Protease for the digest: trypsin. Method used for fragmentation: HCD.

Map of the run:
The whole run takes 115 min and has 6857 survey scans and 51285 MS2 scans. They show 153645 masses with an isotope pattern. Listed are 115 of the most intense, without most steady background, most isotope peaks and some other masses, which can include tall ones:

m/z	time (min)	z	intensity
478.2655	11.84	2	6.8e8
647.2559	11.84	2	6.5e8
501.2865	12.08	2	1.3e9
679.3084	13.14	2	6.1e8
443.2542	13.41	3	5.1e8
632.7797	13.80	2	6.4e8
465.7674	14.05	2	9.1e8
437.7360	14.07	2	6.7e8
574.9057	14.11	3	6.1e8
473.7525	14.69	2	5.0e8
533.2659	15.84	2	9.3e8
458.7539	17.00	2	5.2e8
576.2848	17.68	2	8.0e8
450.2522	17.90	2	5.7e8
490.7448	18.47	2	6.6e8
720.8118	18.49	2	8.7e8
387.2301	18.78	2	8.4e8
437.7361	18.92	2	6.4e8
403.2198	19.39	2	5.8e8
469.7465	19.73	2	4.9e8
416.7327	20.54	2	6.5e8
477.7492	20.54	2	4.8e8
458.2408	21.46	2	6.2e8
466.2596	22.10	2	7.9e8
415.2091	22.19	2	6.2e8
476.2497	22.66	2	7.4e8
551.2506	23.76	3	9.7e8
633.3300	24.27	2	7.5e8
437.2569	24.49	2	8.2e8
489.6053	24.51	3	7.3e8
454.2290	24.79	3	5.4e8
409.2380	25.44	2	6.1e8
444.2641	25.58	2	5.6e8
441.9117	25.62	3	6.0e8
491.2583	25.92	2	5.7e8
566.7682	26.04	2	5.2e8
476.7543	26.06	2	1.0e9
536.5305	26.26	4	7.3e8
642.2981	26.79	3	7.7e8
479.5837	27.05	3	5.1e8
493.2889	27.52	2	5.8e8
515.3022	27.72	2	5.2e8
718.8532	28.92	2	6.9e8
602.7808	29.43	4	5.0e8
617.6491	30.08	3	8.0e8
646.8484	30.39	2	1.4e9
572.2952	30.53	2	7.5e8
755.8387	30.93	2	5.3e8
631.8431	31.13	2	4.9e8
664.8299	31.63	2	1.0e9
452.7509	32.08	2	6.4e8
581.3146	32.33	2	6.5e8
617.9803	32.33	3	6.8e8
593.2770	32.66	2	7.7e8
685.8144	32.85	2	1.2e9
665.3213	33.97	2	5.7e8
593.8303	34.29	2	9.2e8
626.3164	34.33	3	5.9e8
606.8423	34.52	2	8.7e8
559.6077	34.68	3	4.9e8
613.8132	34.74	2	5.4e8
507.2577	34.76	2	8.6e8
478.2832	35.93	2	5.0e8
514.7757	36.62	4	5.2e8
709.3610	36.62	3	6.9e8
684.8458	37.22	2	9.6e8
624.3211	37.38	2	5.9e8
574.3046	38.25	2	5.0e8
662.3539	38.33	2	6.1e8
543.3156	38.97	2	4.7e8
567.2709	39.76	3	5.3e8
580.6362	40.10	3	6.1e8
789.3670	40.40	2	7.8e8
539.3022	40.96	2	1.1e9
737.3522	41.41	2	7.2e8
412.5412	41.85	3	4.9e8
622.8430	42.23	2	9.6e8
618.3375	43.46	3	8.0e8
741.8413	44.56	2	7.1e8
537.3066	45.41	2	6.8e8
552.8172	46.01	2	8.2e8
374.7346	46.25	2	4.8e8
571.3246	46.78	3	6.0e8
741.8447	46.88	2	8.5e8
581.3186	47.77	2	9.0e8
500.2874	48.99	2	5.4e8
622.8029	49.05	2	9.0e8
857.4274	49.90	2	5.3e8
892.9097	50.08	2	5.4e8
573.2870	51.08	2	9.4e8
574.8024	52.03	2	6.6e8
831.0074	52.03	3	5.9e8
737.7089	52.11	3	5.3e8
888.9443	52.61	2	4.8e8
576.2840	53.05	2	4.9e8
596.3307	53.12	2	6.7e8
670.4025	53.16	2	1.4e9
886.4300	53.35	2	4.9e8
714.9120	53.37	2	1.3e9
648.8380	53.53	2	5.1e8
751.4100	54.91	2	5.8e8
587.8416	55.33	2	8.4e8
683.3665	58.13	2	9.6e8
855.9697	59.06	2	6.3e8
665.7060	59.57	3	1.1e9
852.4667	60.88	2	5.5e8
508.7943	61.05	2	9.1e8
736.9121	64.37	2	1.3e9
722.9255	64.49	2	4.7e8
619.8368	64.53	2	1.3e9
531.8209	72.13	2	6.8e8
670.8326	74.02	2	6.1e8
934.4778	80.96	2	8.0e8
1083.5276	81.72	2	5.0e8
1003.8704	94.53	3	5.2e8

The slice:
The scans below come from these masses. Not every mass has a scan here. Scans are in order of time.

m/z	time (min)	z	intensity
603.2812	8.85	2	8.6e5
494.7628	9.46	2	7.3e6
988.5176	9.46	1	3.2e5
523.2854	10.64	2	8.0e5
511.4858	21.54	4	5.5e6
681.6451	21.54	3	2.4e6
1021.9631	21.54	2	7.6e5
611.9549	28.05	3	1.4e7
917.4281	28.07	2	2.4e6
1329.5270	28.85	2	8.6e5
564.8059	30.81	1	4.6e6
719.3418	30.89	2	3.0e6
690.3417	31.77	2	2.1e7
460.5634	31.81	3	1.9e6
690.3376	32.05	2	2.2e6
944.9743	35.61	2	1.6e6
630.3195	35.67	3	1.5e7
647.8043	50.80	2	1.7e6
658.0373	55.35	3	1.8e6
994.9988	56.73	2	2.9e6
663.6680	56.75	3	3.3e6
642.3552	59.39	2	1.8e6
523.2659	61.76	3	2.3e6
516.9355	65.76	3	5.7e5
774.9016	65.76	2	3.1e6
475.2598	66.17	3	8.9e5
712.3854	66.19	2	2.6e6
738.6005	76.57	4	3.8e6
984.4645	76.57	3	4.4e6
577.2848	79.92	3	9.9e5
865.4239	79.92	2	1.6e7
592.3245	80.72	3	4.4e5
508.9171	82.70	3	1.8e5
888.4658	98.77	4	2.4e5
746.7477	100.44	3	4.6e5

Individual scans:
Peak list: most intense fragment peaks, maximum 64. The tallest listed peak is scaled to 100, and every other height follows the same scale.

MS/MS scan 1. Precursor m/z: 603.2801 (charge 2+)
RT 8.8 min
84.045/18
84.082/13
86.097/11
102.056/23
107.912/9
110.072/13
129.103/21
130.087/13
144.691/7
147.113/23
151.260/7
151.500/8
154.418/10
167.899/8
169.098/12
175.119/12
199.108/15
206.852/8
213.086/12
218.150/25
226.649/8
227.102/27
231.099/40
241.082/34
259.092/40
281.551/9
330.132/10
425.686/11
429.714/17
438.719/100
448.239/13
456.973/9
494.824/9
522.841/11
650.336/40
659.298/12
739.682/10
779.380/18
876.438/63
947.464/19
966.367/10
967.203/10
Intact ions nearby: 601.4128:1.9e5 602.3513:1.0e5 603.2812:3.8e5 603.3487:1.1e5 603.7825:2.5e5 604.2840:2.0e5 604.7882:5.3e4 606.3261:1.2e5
Match: EEAPETTTEAK (confidence 99%)
Explained peaks: 84.045 -> immonium E-H2O | 84.082 -> immonium K-NH3 | 102.056 -> a1 | 129.103 -> y1-H2O | 130.087 -> y1-NH3 | 147.113 -> y1 | 169.098 -> int AP | 199.108 -> int PE-CO | 218.150 -> y2 | 227.102 -> int PE | 231.099 -> a2 | 241.082 -> b2-H2O | 259.092 -> b2 | 330.132 -> b3 | 429.714 -> y8-H2O 2+ | 438.719 -> y8 2+ | 448.239 -> y4 | 650.336 -> y6 | 779.380 -> y7 | 876.438 -> y8 | 947.464 -> y9

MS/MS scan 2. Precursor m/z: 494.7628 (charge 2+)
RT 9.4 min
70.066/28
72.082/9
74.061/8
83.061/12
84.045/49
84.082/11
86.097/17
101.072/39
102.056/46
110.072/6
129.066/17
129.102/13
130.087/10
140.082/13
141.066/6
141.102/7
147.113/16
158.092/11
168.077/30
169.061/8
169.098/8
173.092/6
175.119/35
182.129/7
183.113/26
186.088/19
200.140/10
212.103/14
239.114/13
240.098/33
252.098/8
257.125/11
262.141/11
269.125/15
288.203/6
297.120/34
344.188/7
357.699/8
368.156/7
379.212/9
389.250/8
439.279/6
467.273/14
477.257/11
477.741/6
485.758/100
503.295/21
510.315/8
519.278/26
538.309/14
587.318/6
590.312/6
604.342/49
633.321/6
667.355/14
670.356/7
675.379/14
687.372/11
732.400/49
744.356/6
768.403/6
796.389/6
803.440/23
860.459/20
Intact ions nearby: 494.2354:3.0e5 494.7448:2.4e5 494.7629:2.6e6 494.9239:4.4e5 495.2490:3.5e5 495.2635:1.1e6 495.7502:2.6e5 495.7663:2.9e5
Match: QGAGATNTLR (confidence 99%)
Explained peaks: 74.061 -> immonium T | 84.045 -> immonium Q-NH3 | 86.097 -> immonium L/I | 101.072 -> a1 | 129.066 -> int GA | 158.092 -> a2 | 168.077 -> b2-H2O | 169.061 -> b2-NH3 | 173.092 -> int AT | 175.119 -> y1 | 186.088 -> b2 | 239.114 -> b3-H2O | 240.098 -> b3-NH3 | 257.125 -> b3 | 288.203 -> y2 | 297.120 -> b4-NH3 | 357.699 -> y7-H2O 2+ | 368.156 -> b5-NH3 | 389.250 -> y3 | 485.758 -> precursor-H2O 2+ | 503.295 -> y4 | 587.318 -> y5-NH3 | 604.342 -> y5 | 675.379 -> y6 | 732.400 -> y7 | 796.389 -> b9-H2O | 803.440 -> y8 | 860.459 -> y9

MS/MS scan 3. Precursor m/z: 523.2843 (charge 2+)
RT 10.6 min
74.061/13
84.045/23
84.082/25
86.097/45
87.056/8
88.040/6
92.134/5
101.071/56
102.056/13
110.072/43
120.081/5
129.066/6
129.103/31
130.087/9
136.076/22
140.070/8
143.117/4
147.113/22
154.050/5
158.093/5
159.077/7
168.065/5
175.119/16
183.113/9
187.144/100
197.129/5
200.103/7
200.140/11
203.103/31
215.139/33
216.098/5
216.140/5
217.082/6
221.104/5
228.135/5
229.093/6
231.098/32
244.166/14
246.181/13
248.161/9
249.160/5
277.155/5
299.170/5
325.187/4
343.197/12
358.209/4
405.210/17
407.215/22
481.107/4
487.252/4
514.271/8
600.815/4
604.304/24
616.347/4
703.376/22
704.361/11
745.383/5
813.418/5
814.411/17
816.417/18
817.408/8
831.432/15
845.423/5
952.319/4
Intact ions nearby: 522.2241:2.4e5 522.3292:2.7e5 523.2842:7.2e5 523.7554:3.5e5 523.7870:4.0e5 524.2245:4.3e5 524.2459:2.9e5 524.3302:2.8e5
Match: TLQVAQSNGK (confidence 99%)
Explained peaks: 74.061 -> a1 | 84.045 -> immonium Q-NH3 | 84.082 -> immonium K-NH3 | 86.097 -> immonium L/I | 87.056 -> immonium N | 101.071 -> immonium Q | 129.103 -> y1-H2O | 130.087 -> y1-NH3 | 147.113 -> y1 | 187.144 -> a2 | 197.129 -> b2-H2O | 200.103 -> int AQ | 200.140 -> int QV-CO | 215.139 -> b2 | 216.098 -> int QS | 228.135 -> int QV | 299.170 -> int QVA | 325.187 -> b3-H2O | 343.197 -> b3 | 405.210 -> y4 | 407.215 -> y8-H2O 2+ | 604.304 -> y6 | 703.376 -> y7 | 813.418 -> y8-H2O | 814.411 -> y8-NH3 | 831.432 -> y8

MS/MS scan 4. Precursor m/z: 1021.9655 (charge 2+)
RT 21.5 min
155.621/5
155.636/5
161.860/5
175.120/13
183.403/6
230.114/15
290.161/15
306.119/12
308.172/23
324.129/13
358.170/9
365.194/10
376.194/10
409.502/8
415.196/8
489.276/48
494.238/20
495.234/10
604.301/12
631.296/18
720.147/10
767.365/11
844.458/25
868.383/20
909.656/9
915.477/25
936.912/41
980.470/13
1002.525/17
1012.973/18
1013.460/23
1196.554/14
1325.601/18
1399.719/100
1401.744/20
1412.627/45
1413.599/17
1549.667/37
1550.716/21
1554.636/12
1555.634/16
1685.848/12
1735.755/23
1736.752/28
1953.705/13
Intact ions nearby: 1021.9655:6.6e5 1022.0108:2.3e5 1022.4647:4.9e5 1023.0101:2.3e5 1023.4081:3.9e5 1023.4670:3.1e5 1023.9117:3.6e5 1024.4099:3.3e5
Match: GIHGEHSESEGGVYDISNR (confidence 99%)
Explained peaks: 175.120 -> y1 | 290.161 -> b3-H2O | 306.119 -> int HGE-H2O | 308.172 -> b3 | 324.129 -> int HGE | 365.194 -> b4 | 376.194 -> y3 | 489.276 -> y4 | 494.238 -> b5 | 604.301 -> y5 | 631.296 -> b6 | 767.365 -> y6 | 868.383 -> y16 2+ | 936.912 -> y17 2+ | 980.470 -> y9 | 1012.973 -> precursor-H2O 2+ | 1013.460 -> precursor-NH3 2+ | 1196.554 -> y11 | 1325.601 -> y12 | 1412.627 -> y13 | 1549.667 -> y14 | 1554.636 -> b15 | 1555.634 -> b15 iso1 | 1735.755 -> y16 | 1736.752 -> b17-H2O
Another precursor seems to contribute: TQQSAQPATQSAGPTETLAR, charge 2, m/z 1022.01; its peaks: 230.114 -> b2 | 358.170 -> b3 | 844.458 -> y8 | 1002.525 -> y10 | 1399.719 -> y14 | 1685.848 -> y17

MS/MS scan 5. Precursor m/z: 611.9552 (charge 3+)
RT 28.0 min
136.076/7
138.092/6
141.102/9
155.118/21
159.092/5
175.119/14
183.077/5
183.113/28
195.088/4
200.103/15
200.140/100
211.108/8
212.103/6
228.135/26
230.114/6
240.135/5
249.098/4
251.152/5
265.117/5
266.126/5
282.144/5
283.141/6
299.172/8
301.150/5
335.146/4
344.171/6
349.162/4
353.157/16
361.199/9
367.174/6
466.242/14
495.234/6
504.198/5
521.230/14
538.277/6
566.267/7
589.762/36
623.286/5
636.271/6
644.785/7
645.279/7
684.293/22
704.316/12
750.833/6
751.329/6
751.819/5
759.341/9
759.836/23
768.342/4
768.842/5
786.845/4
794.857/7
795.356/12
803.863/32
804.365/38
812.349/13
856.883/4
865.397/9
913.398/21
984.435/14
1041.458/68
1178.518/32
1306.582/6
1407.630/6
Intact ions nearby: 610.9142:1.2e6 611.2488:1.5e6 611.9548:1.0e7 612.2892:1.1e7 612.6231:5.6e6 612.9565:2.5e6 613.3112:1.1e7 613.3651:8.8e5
Match: NLAQTQHGATQYC[Carbamidomethyl]WR (confidence 99%)
Explained peaks: 136.076 -> immonium Y | 159.092 -> immonium W | 175.119 -> y1 | 195.088 -> int HG | 200.103 -> int AQ | 200.140 -> a2 | 211.108 -> b2-NH3 | 212.103 -> int QT-H2O | 228.135 -> b2 | 230.114 -> int QT | 266.126 -> int QH | 282.144 -> b3-NH3 | 283.141 -> int AQT-H2O | 299.172 -> b3 | 301.150 -> int AQT | 344.171 -> y2-NH3 | 349.162 -> int TQH-H2O | 361.199 -> y2 | 367.174 -> int TQH | 495.234 -> int QTQH | 504.198 -> y3-NH3 | 521.230 -> y3 | 589.762 -> y9 2+ | 644.785 -> y10-H2O 2+ | 645.279 -> y10-NH3 2+ | 684.293 -> y4 | 704.316 -> y11 2+ | 759.341 -> y12-H2O 2+ | 759.836 -> y12-NH3 2+ | 768.342 -> y12 2+ | 768.842 -> y12 2+ iso1 | 794.857 -> y13-H2O 2+ | 795.356 -> y13-NH3 2+ | 803.863 -> y13 2+ | 804.365 -> y13 2+ iso1 | 812.349 -> y5 | 913.398 -> y6 | 984.435 -> y7 | 1041.458 -> y8 | 1178.518 -> y9 | 1306.582 -> y10 | 1407.630 -> y11

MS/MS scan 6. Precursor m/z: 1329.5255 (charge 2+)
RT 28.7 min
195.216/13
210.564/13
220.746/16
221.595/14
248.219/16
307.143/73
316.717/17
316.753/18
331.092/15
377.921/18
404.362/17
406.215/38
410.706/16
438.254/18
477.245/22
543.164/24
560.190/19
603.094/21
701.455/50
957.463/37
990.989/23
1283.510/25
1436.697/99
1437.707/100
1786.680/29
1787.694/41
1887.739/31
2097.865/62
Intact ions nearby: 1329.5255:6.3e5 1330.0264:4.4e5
Match: GNNNC[Carbamidomethyl]PLTSEETGEGC[Carbamidomethyl]ESDEAVC[Carbamidomethyl]K picked at isotope +1 (confidence 90%)
Explained peaks: 307.143 -> y2 | 406.215 -> y3 | 477.245 -> y4 | 543.164 -> b5-NH3 | 560.190 -> b5 | 1283.510 -> y11 | 1786.680 -> y16 | 1787.694 -> y16 iso1 | 1887.739 -> y17 | 2097.865 -> y19

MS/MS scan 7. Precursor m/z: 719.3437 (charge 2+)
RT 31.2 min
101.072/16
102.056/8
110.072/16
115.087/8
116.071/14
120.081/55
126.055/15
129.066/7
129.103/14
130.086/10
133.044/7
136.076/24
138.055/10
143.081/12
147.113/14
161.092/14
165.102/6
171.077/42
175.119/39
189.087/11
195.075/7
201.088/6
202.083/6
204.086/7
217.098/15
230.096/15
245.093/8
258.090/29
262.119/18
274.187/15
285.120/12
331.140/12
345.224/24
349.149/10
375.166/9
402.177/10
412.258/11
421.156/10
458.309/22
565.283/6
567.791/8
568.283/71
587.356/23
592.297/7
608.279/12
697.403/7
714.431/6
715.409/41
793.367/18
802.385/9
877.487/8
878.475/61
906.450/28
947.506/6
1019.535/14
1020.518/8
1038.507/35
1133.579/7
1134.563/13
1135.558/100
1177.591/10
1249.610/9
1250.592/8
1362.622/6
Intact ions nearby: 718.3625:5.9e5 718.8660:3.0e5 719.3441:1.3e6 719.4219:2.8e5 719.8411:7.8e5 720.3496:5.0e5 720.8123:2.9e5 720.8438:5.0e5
Match: STNPC[Carbamidomethyl]YQQ[Deamidated]LAVR (confidence 95%)
Explained peaks: 101.072 -> immonium Q | 133.044 -> immonium C(cam) | 136.076 -> immonium Y | 161.092 -> a2 | 171.077 -> b2-H2O | 175.119 -> y1 | 189.087 -> b2 | 230.096 -> int PC[Carbamidomethyl]-CO | 258.090 -> int PC[Carbamidomethyl] | 274.187 -> y2 | 285.120 -> b3-H2O | 345.224 -> y3 | 421.156 -> int PC[Carbamidomethyl]Y | 458.309 -> y4 | 568.283 -> y9 2+ | 587.356 -> y5 | 715.409 -> y6 | 878.475 -> y7 | 1038.507 -> y8 | 1135.558 -> y9 | 1249.610 -> y10

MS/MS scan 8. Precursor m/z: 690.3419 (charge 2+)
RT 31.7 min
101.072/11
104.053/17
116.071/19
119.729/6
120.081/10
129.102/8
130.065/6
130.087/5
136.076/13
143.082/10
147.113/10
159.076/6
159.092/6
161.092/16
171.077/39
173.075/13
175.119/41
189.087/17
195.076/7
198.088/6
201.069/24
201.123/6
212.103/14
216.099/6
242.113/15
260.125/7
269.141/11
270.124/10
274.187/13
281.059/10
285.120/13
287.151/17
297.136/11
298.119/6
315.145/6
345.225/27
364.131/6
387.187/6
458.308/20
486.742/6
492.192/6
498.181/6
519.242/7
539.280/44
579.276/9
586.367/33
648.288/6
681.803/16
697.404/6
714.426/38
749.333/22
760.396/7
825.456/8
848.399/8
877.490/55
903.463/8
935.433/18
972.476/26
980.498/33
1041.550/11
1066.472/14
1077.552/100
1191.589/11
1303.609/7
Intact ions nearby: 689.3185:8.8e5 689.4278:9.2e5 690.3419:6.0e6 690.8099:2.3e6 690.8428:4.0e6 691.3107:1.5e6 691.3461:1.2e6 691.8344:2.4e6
Relative to scan 7, the neutral mass is about 58.00 Da lighter. Shared peaks include scan 7's b2, y1, y2, y3 and y4. Shifted by that mass, divided by the ion's charge: that scan's y8 to 980.498, y9 to 1077.552, y9 2+ to 539.280, y10 to 1191.589.
Match: STNPCYQQLAVR (confidence 99%)
Explained peaks: 101.072 -> immonium Q | 136.076 -> immonium Y | 161.092 -> a2 | 171.077 -> b2-H2O | 173.075 -> int PC-CO | 175.119 -> y1 | 189.087 -> b2 | 198.088 -> int TN-H2O | 201.069 -> int PC | 212.103 -> int NP | 216.099 -> int TN | 274.187 -> y2 | 285.120 -> b3-H2O | 345.225 -> y3 | 364.131 -> int PCY | 458.308 -> y4 | 492.192 -> int PCYQ | 539.280 -> y9 2+ | 586.367 -> y5 | 697.404 -> y6-NH3 | 714.426 -> y6 | 877.490 -> y7 | 980.498 -> y8 | 1077.552 -> y9 | 1191.589 -> y10

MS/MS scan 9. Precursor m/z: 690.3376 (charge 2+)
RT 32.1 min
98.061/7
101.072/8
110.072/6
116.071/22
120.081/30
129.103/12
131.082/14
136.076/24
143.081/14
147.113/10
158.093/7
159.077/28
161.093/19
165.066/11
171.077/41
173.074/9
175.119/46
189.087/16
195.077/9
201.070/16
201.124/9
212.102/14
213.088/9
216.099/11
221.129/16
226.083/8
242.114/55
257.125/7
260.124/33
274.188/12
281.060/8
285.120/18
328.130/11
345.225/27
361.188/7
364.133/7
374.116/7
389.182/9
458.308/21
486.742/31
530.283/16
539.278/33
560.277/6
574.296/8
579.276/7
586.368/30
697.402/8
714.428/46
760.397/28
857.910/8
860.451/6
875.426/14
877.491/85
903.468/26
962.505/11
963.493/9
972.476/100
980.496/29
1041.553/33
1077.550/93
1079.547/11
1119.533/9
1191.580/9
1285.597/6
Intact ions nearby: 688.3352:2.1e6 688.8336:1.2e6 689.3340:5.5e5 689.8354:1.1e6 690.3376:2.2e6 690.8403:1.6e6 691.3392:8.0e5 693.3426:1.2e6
Same precursor as scan 8 and at about the same time. Recurring here: scan 8's y3, y4, y5, y6, y7, y8, y9 and y9 2+.
Match: STNPCYQQLAVR (confidence 90%)
Explained peaks: 101.072 -> immonium Q | 136.076 -> immonium Y | 158.093 -> y1-NH3 | 161.093 -> a2 | 171.077 -> b2-H2O | 173.074 -> int PC-CO | 175.119 -> y1 | 189.087 -> b2 | 201.070 -> int PC | 212.102 -> int NP | 216.099 -> int TN | 257.125 -> int QQ | 274.188 -> y2 | 285.120 -> b3-H2O | 345.225 -> y3 | 364.133 -> int PCY | 458.308 -> y4 | 539.278 -> y9 2+ | 586.368 -> y5 | 697.402 -> y6-NH3 | 714.428 -> y6 | 877.491 -> y7 | 980.496 -> y8 | 1077.550 -> y9

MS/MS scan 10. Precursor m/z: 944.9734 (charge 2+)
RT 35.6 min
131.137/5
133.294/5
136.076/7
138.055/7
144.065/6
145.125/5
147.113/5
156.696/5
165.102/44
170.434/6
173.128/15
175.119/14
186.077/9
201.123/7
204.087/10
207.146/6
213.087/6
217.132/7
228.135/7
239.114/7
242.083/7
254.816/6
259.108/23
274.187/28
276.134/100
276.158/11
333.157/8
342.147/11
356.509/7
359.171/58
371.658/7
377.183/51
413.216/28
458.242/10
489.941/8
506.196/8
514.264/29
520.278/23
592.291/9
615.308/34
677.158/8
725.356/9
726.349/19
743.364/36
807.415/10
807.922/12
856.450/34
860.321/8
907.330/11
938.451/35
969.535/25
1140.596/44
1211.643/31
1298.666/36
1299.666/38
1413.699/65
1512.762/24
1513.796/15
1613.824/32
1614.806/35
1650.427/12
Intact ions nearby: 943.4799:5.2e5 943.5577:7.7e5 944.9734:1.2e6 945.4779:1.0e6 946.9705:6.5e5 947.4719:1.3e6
Match: FQTVDSAGNLIQTTHEK (confidence 99%)
Explained peaks: 147.113 -> y1 | 173.128 -> int TV-CO | 201.123 -> int TV | 228.135 -> int NL | 239.114 -> int TH | 259.108 -> b2-NH3 | 276.134 -> b2 | 276.158 -> y2 | 359.171 -> b3-H2O | 377.183 -> b3 | 413.216 -> y3 | 458.242 -> b4-H2O | 514.264 -> y4 | 615.308 -> y5 | 725.356 -> y6-H2O | 726.349 -> y6-NH3 | 743.364 -> y6 | 807.415 -> b15 2+ | 807.922 -> b15 2+ iso1 | 856.450 -> y7 | 969.535 -> y8 | 1140.596 -> y10 | 1211.643 -> y11 | 1298.666 -> y12 | 1299.666 -> y12 iso1 | 1413.699 -> y13 | 1512.762 -> y14 | 1613.824 -> y15

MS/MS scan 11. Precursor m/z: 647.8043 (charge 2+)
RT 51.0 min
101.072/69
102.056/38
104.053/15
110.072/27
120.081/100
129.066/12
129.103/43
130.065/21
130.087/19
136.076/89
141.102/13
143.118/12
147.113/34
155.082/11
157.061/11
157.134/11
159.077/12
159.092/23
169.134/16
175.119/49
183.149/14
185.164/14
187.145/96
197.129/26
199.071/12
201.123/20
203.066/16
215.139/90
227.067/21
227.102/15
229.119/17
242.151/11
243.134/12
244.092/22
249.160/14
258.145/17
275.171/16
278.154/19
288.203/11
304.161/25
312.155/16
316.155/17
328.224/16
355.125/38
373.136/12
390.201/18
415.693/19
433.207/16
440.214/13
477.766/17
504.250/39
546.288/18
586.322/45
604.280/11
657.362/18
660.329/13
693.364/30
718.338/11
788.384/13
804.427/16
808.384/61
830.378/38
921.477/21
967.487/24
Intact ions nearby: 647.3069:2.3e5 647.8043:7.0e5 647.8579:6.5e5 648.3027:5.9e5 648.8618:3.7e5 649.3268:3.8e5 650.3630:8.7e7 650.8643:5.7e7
Match: SDLFNDVPEMK (confidence 95%)
Explained peaks: 102.056 -> immonium E | 104.053 -> immonium M | 120.081 -> immonium F | 129.103 -> y1-H2O | 130.087 -> y1-NH3 | 147.113 -> y1 | 203.066 -> b2 | 278.154 -> y2 | 316.155 -> b3 | 504.250 -> y4 | 604.280 -> y10 2+ | 718.338 -> y6
Another precursor seems to contribute: TLIYFAPVDQK, charge 2, m/z 647.86; its peaks: 215.139 -> b2 | 275.171 -> y2 | 328.224 -> b3 | 390.201 -> y3 | 586.322 -> y5 | 657.362 -> y6 | 804.427 -> y7 | 967.487 -> y8

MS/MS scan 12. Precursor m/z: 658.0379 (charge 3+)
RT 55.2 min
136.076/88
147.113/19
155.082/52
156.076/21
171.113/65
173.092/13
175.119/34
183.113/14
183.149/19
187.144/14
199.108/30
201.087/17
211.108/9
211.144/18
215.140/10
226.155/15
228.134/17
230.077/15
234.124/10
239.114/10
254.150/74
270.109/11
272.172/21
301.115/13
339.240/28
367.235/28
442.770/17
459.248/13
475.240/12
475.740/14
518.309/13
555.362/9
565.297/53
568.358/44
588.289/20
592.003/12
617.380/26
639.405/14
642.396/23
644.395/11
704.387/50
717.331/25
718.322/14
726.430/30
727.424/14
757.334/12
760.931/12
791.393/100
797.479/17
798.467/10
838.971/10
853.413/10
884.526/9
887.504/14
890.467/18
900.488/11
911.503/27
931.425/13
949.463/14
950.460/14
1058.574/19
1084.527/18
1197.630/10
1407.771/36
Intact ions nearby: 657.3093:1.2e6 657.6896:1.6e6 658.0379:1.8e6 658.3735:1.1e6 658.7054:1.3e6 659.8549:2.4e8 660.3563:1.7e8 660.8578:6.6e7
Match: PTPGVIPLIGHVPEPTGYK (confidence 98%)
Explained peaks: 136.076 -> immonium Y | 147.113 -> y1 | 171.113 -> a2 | 199.108 -> b2 | 254.150 -> int PGV | 367.235 -> int PGVI | 518.309 -> int PLIGH | 565.297 -> y5 | 592.003 -> y17 3+ | 617.380 -> int PLIGHV | 704.387 -> y13 2+ | 760.931 -> y14 2+ | 791.393 -> y7 | 838.971 -> y16 2+ | 887.504 -> y17 2+ | 890.467 -> y8 | 1084.527 -> y10 | 1197.630 -> y11 | 1407.771 -> y13

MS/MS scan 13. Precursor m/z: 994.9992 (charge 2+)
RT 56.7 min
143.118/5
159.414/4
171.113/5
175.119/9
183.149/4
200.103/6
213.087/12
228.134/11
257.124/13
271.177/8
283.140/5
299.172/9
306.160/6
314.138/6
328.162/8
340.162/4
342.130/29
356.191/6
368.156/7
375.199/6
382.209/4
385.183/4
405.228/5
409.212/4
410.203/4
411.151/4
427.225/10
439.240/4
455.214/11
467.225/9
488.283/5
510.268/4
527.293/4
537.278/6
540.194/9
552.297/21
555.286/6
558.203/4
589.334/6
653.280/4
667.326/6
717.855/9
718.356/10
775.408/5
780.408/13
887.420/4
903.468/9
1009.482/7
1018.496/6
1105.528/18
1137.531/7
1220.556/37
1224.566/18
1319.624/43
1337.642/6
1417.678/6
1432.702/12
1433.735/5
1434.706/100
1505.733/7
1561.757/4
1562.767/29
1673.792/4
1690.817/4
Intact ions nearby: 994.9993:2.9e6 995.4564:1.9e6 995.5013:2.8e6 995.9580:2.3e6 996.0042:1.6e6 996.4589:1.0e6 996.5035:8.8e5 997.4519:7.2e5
Match: AVGAQGAPLSQNDIDFVMR (confidence 99%)
Explained peaks: 143.118 -> a2 | 171.113 -> b2 | 175.119 -> y1 | 200.103 -> int AQ | 228.134 -> b3 | 257.124 -> int GAQ | 271.177 -> a4 | 299.172 -> b4 | 306.160 -> y2 | 328.162 -> int AQGA | 356.191 -> int VGAQ | 405.228 -> y3 | 410.203 -> b5-NH3 | 427.225 -> b5 | 467.225 -> b6-NH3 | 527.293 -> a7 | 537.278 -> b7-H2O | 552.297 -> y4 | 555.286 -> b7 | 667.326 -> y5 | 717.855 -> y12 2+ | 718.356 -> y12 2+ iso1 | 780.408 -> y6 | 1009.482 -> y8 | 1137.531 -> y9 | 1224.566 -> y10 | 1337.642 -> y11 | 1417.678 -> y12-NH3 | 1434.706 -> y12 | 1505.733 -> y13 | 1562.767 -> y14 | 1673.792 -> y15-NH3 | 1690.817 -> y15
Another precursor seems to contribute: ESPDEIVDSDQWTLAER, charge 2, m/z 995.46; its peaks: 375.199 -> y3 | 488.283 -> y4 | 558.203 -> b5 | 589.334 -> y5 | 775.408 -> y6 | 903.468 -> y7 | 1018.496 -> y8 | 1105.528 -> y9 | 1220.556 -> y10 | 1319.624 -> y11 | 1432.702 -> y12 | 1561.757 -> y13

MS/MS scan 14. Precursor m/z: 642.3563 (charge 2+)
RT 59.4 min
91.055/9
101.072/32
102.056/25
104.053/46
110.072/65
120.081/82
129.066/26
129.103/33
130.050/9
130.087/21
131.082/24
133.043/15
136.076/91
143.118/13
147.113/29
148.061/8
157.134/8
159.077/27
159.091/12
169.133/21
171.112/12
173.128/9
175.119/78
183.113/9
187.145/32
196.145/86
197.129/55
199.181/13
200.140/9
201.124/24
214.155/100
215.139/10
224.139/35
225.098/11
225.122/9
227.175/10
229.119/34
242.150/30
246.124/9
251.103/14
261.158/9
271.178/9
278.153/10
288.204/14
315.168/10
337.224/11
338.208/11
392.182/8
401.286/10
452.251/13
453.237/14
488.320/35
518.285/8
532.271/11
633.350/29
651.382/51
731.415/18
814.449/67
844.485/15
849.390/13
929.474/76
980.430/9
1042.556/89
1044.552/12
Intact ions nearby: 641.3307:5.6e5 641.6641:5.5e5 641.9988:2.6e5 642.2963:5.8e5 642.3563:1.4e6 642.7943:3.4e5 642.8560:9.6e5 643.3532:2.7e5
Match: QILDYYSIIR (confidence 99%)
Explained peaks: 101.072 -> a1 | 136.076 -> immonium Y | 173.128 -> int SI-CO | 175.119 -> y1 | 183.113 -> int SI-H2O | 199.181 -> int IL-CO | 201.124 -> int SI | 214.155 -> a2 | 224.139 -> b2-H2O | 225.122 -> b2-NH3 | 227.175 -> int IL | 229.119 -> int LD | 242.150 -> b2 | 251.103 -> int YS | 271.178 -> y2-NH3 | 288.204 -> y2 | 337.224 -> b3-H2O | 338.208 -> b3-NH3 | 392.182 -> int LDY | 401.286 -> y3 | 452.251 -> b4-H2O | 453.237 -> b4-NH3 | 488.320 -> y4 | 633.350 -> precursor-H2O 2+ | 651.382 -> y5 | 814.449 -> y6 | 929.474 -> y7 | 1042.556 -> y8

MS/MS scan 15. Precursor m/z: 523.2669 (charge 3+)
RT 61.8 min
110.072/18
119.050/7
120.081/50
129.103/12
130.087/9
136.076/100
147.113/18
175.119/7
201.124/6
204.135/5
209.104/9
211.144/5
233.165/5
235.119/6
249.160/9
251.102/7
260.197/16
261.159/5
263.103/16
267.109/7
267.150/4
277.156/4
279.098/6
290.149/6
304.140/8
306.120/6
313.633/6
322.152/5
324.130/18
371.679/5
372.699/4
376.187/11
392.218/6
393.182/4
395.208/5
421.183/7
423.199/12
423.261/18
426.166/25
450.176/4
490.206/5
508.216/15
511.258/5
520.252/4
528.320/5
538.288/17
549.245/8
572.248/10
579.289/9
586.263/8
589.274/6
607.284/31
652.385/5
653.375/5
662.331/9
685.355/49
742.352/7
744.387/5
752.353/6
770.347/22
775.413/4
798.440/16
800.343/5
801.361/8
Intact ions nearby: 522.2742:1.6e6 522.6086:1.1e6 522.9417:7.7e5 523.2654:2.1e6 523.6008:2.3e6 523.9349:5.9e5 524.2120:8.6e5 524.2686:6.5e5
Match: SPHADVYIFDYLK (confidence 99%)
Explained peaks: 110.072 -> immonium H | 120.081 -> immonium F | 129.103 -> y1-H2O | 130.087 -> y1-NH3 | 136.076 -> immonium Y | 147.113 -> y1 | 209.104 -> int HA | 233.165 -> int IF-CO | 235.119 -> int PH | 249.160 -> int YI-CO | 251.102 -> int DY-CO | 260.197 -> y2 | 261.159 -> int IF | 263.103 -> int FD | 277.156 -> int YI | 279.098 -> int DY | 322.152 -> b3 | 324.130 -> int HAD | 376.187 -> int IFD | 421.183 -> int PHAD | 423.199 -> int HADV | 423.261 -> y3 | 426.166 -> int FDY | 490.206 -> b5-H2O | 508.216 -> b5 | 520.252 -> int PHADV | 538.288 -> y4 | 579.289 -> a6 | 589.274 -> b6-H2O | 607.284 -> b6 | 685.355 -> y5 | 742.352 -> a7 | 770.347 -> b7 | 798.440 -> y6

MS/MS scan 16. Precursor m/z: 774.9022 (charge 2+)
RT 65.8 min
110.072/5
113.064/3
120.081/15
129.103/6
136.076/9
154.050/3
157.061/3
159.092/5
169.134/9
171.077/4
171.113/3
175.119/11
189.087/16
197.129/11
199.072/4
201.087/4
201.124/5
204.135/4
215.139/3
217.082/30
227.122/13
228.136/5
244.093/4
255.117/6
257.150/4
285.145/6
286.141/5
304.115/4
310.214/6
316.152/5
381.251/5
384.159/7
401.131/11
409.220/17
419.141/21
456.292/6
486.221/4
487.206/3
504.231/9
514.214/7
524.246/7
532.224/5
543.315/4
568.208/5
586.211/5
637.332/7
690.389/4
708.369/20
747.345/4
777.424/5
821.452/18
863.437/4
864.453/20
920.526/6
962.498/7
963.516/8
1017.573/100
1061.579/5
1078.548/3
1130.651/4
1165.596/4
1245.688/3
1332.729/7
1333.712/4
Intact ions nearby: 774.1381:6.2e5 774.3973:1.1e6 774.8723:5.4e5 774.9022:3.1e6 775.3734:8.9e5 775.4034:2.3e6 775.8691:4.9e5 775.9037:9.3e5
Match: SESDLPVIAIDSFR (confidence 99%)
Explained peaks: 120.081 -> immonium F | 169.134 -> int PV-CO | 175.119 -> y1 | 189.087 -> a2 | 197.129 -> int PV | 199.072 -> b2-H2O | 217.082 -> b2 | 304.115 -> b3 | 310.214 -> int LPV | 316.152 -> int SDL | 381.251 -> int PVIA | 401.131 -> b4-H2O | 409.220 -> y3 | 419.141 -> b4 | 504.231 -> a5 | 514.214 -> b5-H2O | 524.246 -> y4 | 532.224 -> b5 | 637.332 -> y5 | 708.369 -> y6 | 821.452 -> y7 | 920.526 -> y8 | 1017.573 -> y9 | 1130.651 -> y10 | 1245.688 -> y11 | 1332.729 -> y12

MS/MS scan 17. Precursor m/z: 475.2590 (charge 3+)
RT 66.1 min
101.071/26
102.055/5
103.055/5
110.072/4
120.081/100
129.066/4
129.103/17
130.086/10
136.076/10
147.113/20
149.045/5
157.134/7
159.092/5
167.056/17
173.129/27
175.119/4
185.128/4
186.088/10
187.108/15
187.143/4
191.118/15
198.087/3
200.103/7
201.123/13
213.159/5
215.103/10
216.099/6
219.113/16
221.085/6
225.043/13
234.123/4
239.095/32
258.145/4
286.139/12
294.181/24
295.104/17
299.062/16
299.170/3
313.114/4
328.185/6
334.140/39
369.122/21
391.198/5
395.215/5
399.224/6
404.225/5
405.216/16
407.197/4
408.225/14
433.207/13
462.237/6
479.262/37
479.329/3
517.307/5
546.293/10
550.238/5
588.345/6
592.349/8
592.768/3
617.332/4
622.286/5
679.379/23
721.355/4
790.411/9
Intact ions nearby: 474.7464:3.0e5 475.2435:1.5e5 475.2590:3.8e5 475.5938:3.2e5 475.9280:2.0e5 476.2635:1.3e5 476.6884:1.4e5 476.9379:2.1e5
Match: FADVLAQSIANFK (confidence 99%)
Explained peaks: 101.071 -> immonium Q | 120.081 -> immonium F | 129.103 -> y1-H2O | 130.086 -> y1-NH3 | 147.113 -> y1 | 157.134 -> int LA-CO | 173.129 -> int SI-CO | 185.128 -> int LA | 186.088 -> int AN | 187.108 -> int DV-CO | 191.118 -> a2 | 198.087 -> int QS-H2O | 200.103 -> int AQ | 201.123 -> int SI | 213.159 -> int VL | 215.103 -> int DV | 216.099 -> int QS | 219.113 -> b2 | 286.139 -> int ADV | 294.181 -> y2 | 299.170 -> int IAN | 328.185 -> int DVL | 334.140 -> b3 | 391.198 -> y3-NH3 | 395.215 -> y7-H2O 2+ | 399.224 -> int ADVL | 404.225 -> y7 2+ | 405.216 -> a4 | 408.225 -> y3 | 433.207 -> b4 | 462.237 -> y4-NH3 | 479.262 -> y4 | 546.293 -> b5 | 592.349 -> y5 | 617.332 -> b6 | 679.379 -> y6 | 790.411 -> y7-NH3

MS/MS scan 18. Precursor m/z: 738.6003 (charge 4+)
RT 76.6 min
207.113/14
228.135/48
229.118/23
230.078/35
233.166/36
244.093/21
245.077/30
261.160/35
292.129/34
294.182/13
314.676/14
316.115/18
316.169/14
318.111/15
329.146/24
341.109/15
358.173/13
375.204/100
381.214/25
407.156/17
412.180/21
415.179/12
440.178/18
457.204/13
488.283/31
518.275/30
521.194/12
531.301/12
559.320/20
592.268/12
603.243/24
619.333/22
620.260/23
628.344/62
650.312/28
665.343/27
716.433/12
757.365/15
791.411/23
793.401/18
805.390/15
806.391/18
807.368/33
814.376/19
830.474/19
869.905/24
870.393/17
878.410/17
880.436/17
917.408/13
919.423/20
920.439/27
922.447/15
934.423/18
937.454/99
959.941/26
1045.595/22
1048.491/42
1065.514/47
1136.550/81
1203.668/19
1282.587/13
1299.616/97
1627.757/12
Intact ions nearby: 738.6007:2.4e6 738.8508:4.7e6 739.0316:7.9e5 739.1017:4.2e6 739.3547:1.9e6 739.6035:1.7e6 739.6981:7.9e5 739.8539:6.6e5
Match: NLFLMADEVYQDNVYAQGSQFHSFK (confidence 99%)
Explained peaks: 228.135 -> b2 | 229.118 -> int EV | 230.078 -> int DN | 233.166 -> int LF-CO | 244.093 -> int QD | 245.077 -> int DE | 261.160 -> int LF | 292.129 -> int YQ | 294.182 -> y2 | 316.115 -> int ADE | 316.169 -> int LMA | 318.111 -> int MAD | 329.146 -> int DNV | 358.173 -> b3-NH3 | 375.204 -> b3 | 381.214 -> y3 | 407.156 -> int YQD | 457.204 -> int QDNV | 488.283 -> b4 | 518.275 -> y4 | 619.333 -> b5 | 650.312 -> y11 2+ | 665.343 -> y5 | 793.401 -> y6 | 805.390 -> b7 | 814.376 -> y14 2+ | 878.410 -> y15 2+ | 880.436 -> y7 | 917.408 -> b8-NH3 | 937.454 -> y8 | 959.941 -> y16 2+ | 1048.491 -> y9-NH3 | 1065.514 -> y9 | 1136.550 -> y10 | 1282.587 -> y11-NH3 | 1299.616 -> y11 | 1627.757 -> y14

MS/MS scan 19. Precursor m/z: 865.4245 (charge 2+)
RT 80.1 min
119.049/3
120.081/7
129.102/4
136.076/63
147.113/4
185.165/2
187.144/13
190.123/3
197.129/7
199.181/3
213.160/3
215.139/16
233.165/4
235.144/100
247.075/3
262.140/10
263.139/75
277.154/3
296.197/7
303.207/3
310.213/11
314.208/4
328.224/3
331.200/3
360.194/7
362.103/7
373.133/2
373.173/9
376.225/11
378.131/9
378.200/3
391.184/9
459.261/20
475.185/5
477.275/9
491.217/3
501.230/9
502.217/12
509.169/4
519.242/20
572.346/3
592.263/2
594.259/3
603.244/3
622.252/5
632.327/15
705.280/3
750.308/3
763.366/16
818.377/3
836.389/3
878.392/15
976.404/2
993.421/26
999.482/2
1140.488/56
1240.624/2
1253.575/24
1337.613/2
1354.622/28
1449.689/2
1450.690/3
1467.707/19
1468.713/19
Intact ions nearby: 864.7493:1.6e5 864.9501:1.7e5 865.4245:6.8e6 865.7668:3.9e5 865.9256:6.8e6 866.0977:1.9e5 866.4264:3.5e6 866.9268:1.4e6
Match: YVLTLFDDMLQEDK (confidence 99%)
Explained peaks: 120.081 -> immonium F | 129.102 -> y1-H2O | 136.076 -> immonium Y | 147.113 -> y1 | 185.165 -> int VL-CO | 187.144 -> int LT-CO | 197.129 -> int LT-H2O | 213.160 -> int VL | 215.139 -> int LT | 235.144 -> a2 | 247.075 -> int DM | 262.140 -> y2 | 263.139 -> b2 | 296.197 -> int VLT-H2O | 310.213 -> int LTL-H2O | 314.208 -> int VLT | 328.224 -> int LTL | 362.103 -> int DDM | 373.133 -> int QED | 373.173 -> y3-H2O | 376.225 -> b3 | 378.131 -> int FDD | 391.184 -> y3 | 459.261 -> b4-H2O | 475.185 -> int DDML | 477.275 -> b4 | 491.217 -> int LFDD | 501.230 -> y4-H2O | 502.217 -> y4-NH3 | 509.169 -> int FDDM | 519.242 -> y4 | 572.346 -> b5-H2O | 632.327 -> y5 | 763.366 -> y6 | 878.392 -> y7 | 993.421 -> y8 | 1140.488 -> y9 | 1253.575 -> y10 | 1354.622 -> y11 | 1449.689 -> y12-H2O | 1450.690 -> b12-H2O | 1467.707 -> y12 | 1468.713 -> b12

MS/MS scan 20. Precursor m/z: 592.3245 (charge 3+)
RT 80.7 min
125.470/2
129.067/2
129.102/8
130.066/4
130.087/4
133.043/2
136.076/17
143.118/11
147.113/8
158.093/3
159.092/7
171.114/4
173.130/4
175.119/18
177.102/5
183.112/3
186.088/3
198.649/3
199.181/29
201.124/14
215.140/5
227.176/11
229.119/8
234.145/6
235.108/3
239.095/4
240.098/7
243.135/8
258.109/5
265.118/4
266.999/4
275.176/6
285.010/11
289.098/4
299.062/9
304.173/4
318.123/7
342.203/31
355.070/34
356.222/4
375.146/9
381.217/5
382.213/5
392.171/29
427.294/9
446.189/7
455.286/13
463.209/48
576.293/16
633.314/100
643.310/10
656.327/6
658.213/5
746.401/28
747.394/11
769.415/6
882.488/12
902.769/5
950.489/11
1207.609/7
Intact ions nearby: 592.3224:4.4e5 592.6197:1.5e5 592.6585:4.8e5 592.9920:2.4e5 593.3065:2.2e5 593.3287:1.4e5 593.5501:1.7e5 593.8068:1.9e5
Match: LIDIIEQGFIGLAGC[Carbamidomethyl]R (confidence 99%)
Explained peaks: 129.067 -> int AG | 133.043 -> immonium C(cam) | 143.118 -> int IG-CO | 158.093 -> y1-NH3 | 171.114 -> int IG | 175.119 -> y1 | 186.088 -> int QG | 199.181 -> a2 | 201.124 -> int ID-CO | 215.140 -> int IE-CO | 227.176 -> b2 | 229.119 -> int ID | 240.098 -> int EQ-H2O | 243.135 -> int IE | 258.109 -> int EQ | 289.098 -> int AGC[Carbamidomethyl] | 318.123 -> y2-NH3 | 342.203 -> b3 | 375.146 -> y3-NH3 | 392.171 -> y3 | 427.294 -> a4 | 455.286 -> b4 | 463.209 -> y4 | 576.293 -> y5 | 633.314 -> y6 | 746.401 -> y7 | 882.488 -> b8 | 950.489 -> y9

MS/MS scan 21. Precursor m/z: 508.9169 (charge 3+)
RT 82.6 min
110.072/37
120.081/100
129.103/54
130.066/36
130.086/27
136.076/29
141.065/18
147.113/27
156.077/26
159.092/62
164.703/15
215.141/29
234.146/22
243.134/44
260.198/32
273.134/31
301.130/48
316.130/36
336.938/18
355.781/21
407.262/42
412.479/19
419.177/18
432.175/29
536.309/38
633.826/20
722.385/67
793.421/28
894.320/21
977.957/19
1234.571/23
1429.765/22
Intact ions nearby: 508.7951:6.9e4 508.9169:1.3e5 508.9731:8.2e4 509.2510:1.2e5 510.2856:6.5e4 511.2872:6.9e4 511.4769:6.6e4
Match: NWMSNVAWEFLK (confidence 99%)
Explained peaks: 120.081 -> immonium F | 129.103 -> y1-H2O | 130.086 -> y1-NH3 | 147.113 -> y1 | 159.092 -> immonium W | 260.198 -> y2 | 273.134 -> a2 | 301.130 -> b2 | 316.130 -> int WE | 407.262 -> y3 | 432.175 -> b3 | 536.309 -> y4 | 722.385 -> y5 | 793.421 -> y6

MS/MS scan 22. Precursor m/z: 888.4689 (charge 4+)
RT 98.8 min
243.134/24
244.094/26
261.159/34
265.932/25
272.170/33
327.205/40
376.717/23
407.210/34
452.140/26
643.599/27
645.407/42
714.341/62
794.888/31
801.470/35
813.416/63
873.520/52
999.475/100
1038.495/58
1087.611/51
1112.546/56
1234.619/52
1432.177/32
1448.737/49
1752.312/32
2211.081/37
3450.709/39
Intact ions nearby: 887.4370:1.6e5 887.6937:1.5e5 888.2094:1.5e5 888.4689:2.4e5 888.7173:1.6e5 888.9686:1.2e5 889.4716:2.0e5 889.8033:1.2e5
Match: RDLEEAVADLFSQNLIYKPIPVFLMDNEAAK picked at isotope +1 (confidence 60%); else other (confidence 40%)
Explained peaks: 243.134 -> int LE | 244.094 -> int NE | 261.159 -> int LF | 407.210 -> b7 2+ | 714.341 -> b6 | 794.888 -> b14 2+ | 813.416 -> b7 | 999.475 -> b9 | 1038.495 -> y9 | 1234.619 -> y11

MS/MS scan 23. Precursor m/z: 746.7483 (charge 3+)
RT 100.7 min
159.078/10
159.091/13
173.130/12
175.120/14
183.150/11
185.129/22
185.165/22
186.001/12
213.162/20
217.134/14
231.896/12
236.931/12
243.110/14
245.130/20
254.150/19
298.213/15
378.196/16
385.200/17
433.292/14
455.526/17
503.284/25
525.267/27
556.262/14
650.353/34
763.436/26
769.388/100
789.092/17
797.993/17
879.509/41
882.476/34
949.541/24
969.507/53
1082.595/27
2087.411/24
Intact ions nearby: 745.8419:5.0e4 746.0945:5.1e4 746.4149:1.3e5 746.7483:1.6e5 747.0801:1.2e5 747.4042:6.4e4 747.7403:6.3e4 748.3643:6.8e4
Match: unassigned
Some peaks fit a peptide that may have been co-isolated: GVNQTASILGTLISLPFFGSSK, charge 3, m/z 746.41; its peaks: 378.196 -> y4 | 525.267 -> y5 | 769.388 -> y7 | 882.476 -> y8 | 969.507 -> y9 | 1082.595 -> y10

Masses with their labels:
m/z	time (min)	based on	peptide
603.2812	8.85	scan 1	EEAPETTTEAK
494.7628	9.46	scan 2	QGAGATNTLR
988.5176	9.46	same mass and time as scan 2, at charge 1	QGAGATNTLR
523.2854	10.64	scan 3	TLQVAQSNGK
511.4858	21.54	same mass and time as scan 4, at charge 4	GIHGEHSESEGGVYDISNR
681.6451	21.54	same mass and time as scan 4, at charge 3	GIHGEHSESEGGVYDISNR
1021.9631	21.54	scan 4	GIHGEHSESEGGVYDISNR
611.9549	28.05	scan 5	NLAQTQHGATQYC[Carbamidomethyl]WR
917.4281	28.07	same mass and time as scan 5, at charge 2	NLAQTQHGATQYC[Carbamidomethyl]WR
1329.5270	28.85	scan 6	GNNNC[Carbamidomethyl]PLTSEETGEGC[Carbamidomethyl]ESDEAVC[Carbamidomethyl]K picked at isotope +1
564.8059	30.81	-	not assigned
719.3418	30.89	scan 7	STNPC[Carbamidomethyl]YQQ[Deamidated]LAVR
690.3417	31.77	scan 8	STNPCYQQLAVR
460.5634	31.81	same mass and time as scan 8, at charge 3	STNPCYQQLAVR
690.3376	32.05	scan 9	STNPCYQQLAVR
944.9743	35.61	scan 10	FQTVDSAGNLIQTTHEK
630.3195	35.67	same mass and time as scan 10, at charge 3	FQTVDSAGNLIQTTHEK
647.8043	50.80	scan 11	SDLFNDVPEMK
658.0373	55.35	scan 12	PTPGVIPLIGHVPEPTGYK
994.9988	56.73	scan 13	AVGAQGAPLSQNDIDFVMR
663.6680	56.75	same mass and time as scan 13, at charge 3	AVGAQGAPLSQNDIDFVMR
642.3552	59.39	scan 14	QILDYYSIIR
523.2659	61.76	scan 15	SPHADVYIFDYLK
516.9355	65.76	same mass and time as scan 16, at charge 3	SESDLPVIAIDSFR
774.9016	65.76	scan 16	SESDLPVIAIDSFR
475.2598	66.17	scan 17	FADVLAQSIANFK
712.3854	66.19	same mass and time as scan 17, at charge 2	FADVLAQSIANFK
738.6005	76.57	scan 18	NLFLMADEVYQDNVYAQGSQFHSFK
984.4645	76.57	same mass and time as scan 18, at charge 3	NLFLMADEVYQDNVYAQGSQFHSFK
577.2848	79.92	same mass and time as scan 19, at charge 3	YVLTLFDDMLQEDK
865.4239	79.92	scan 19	YVLTLFDDMLQEDK
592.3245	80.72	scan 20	LIDIIEQGFIGLAGC[Carbamidomethyl]R
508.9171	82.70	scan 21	NWMSNVAWEFLK
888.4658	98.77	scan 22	RDLEEAVADLFSQNLIYKPIPVFLMDNEAAK picked at isotope +1 (uncertain)
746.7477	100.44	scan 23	not assigned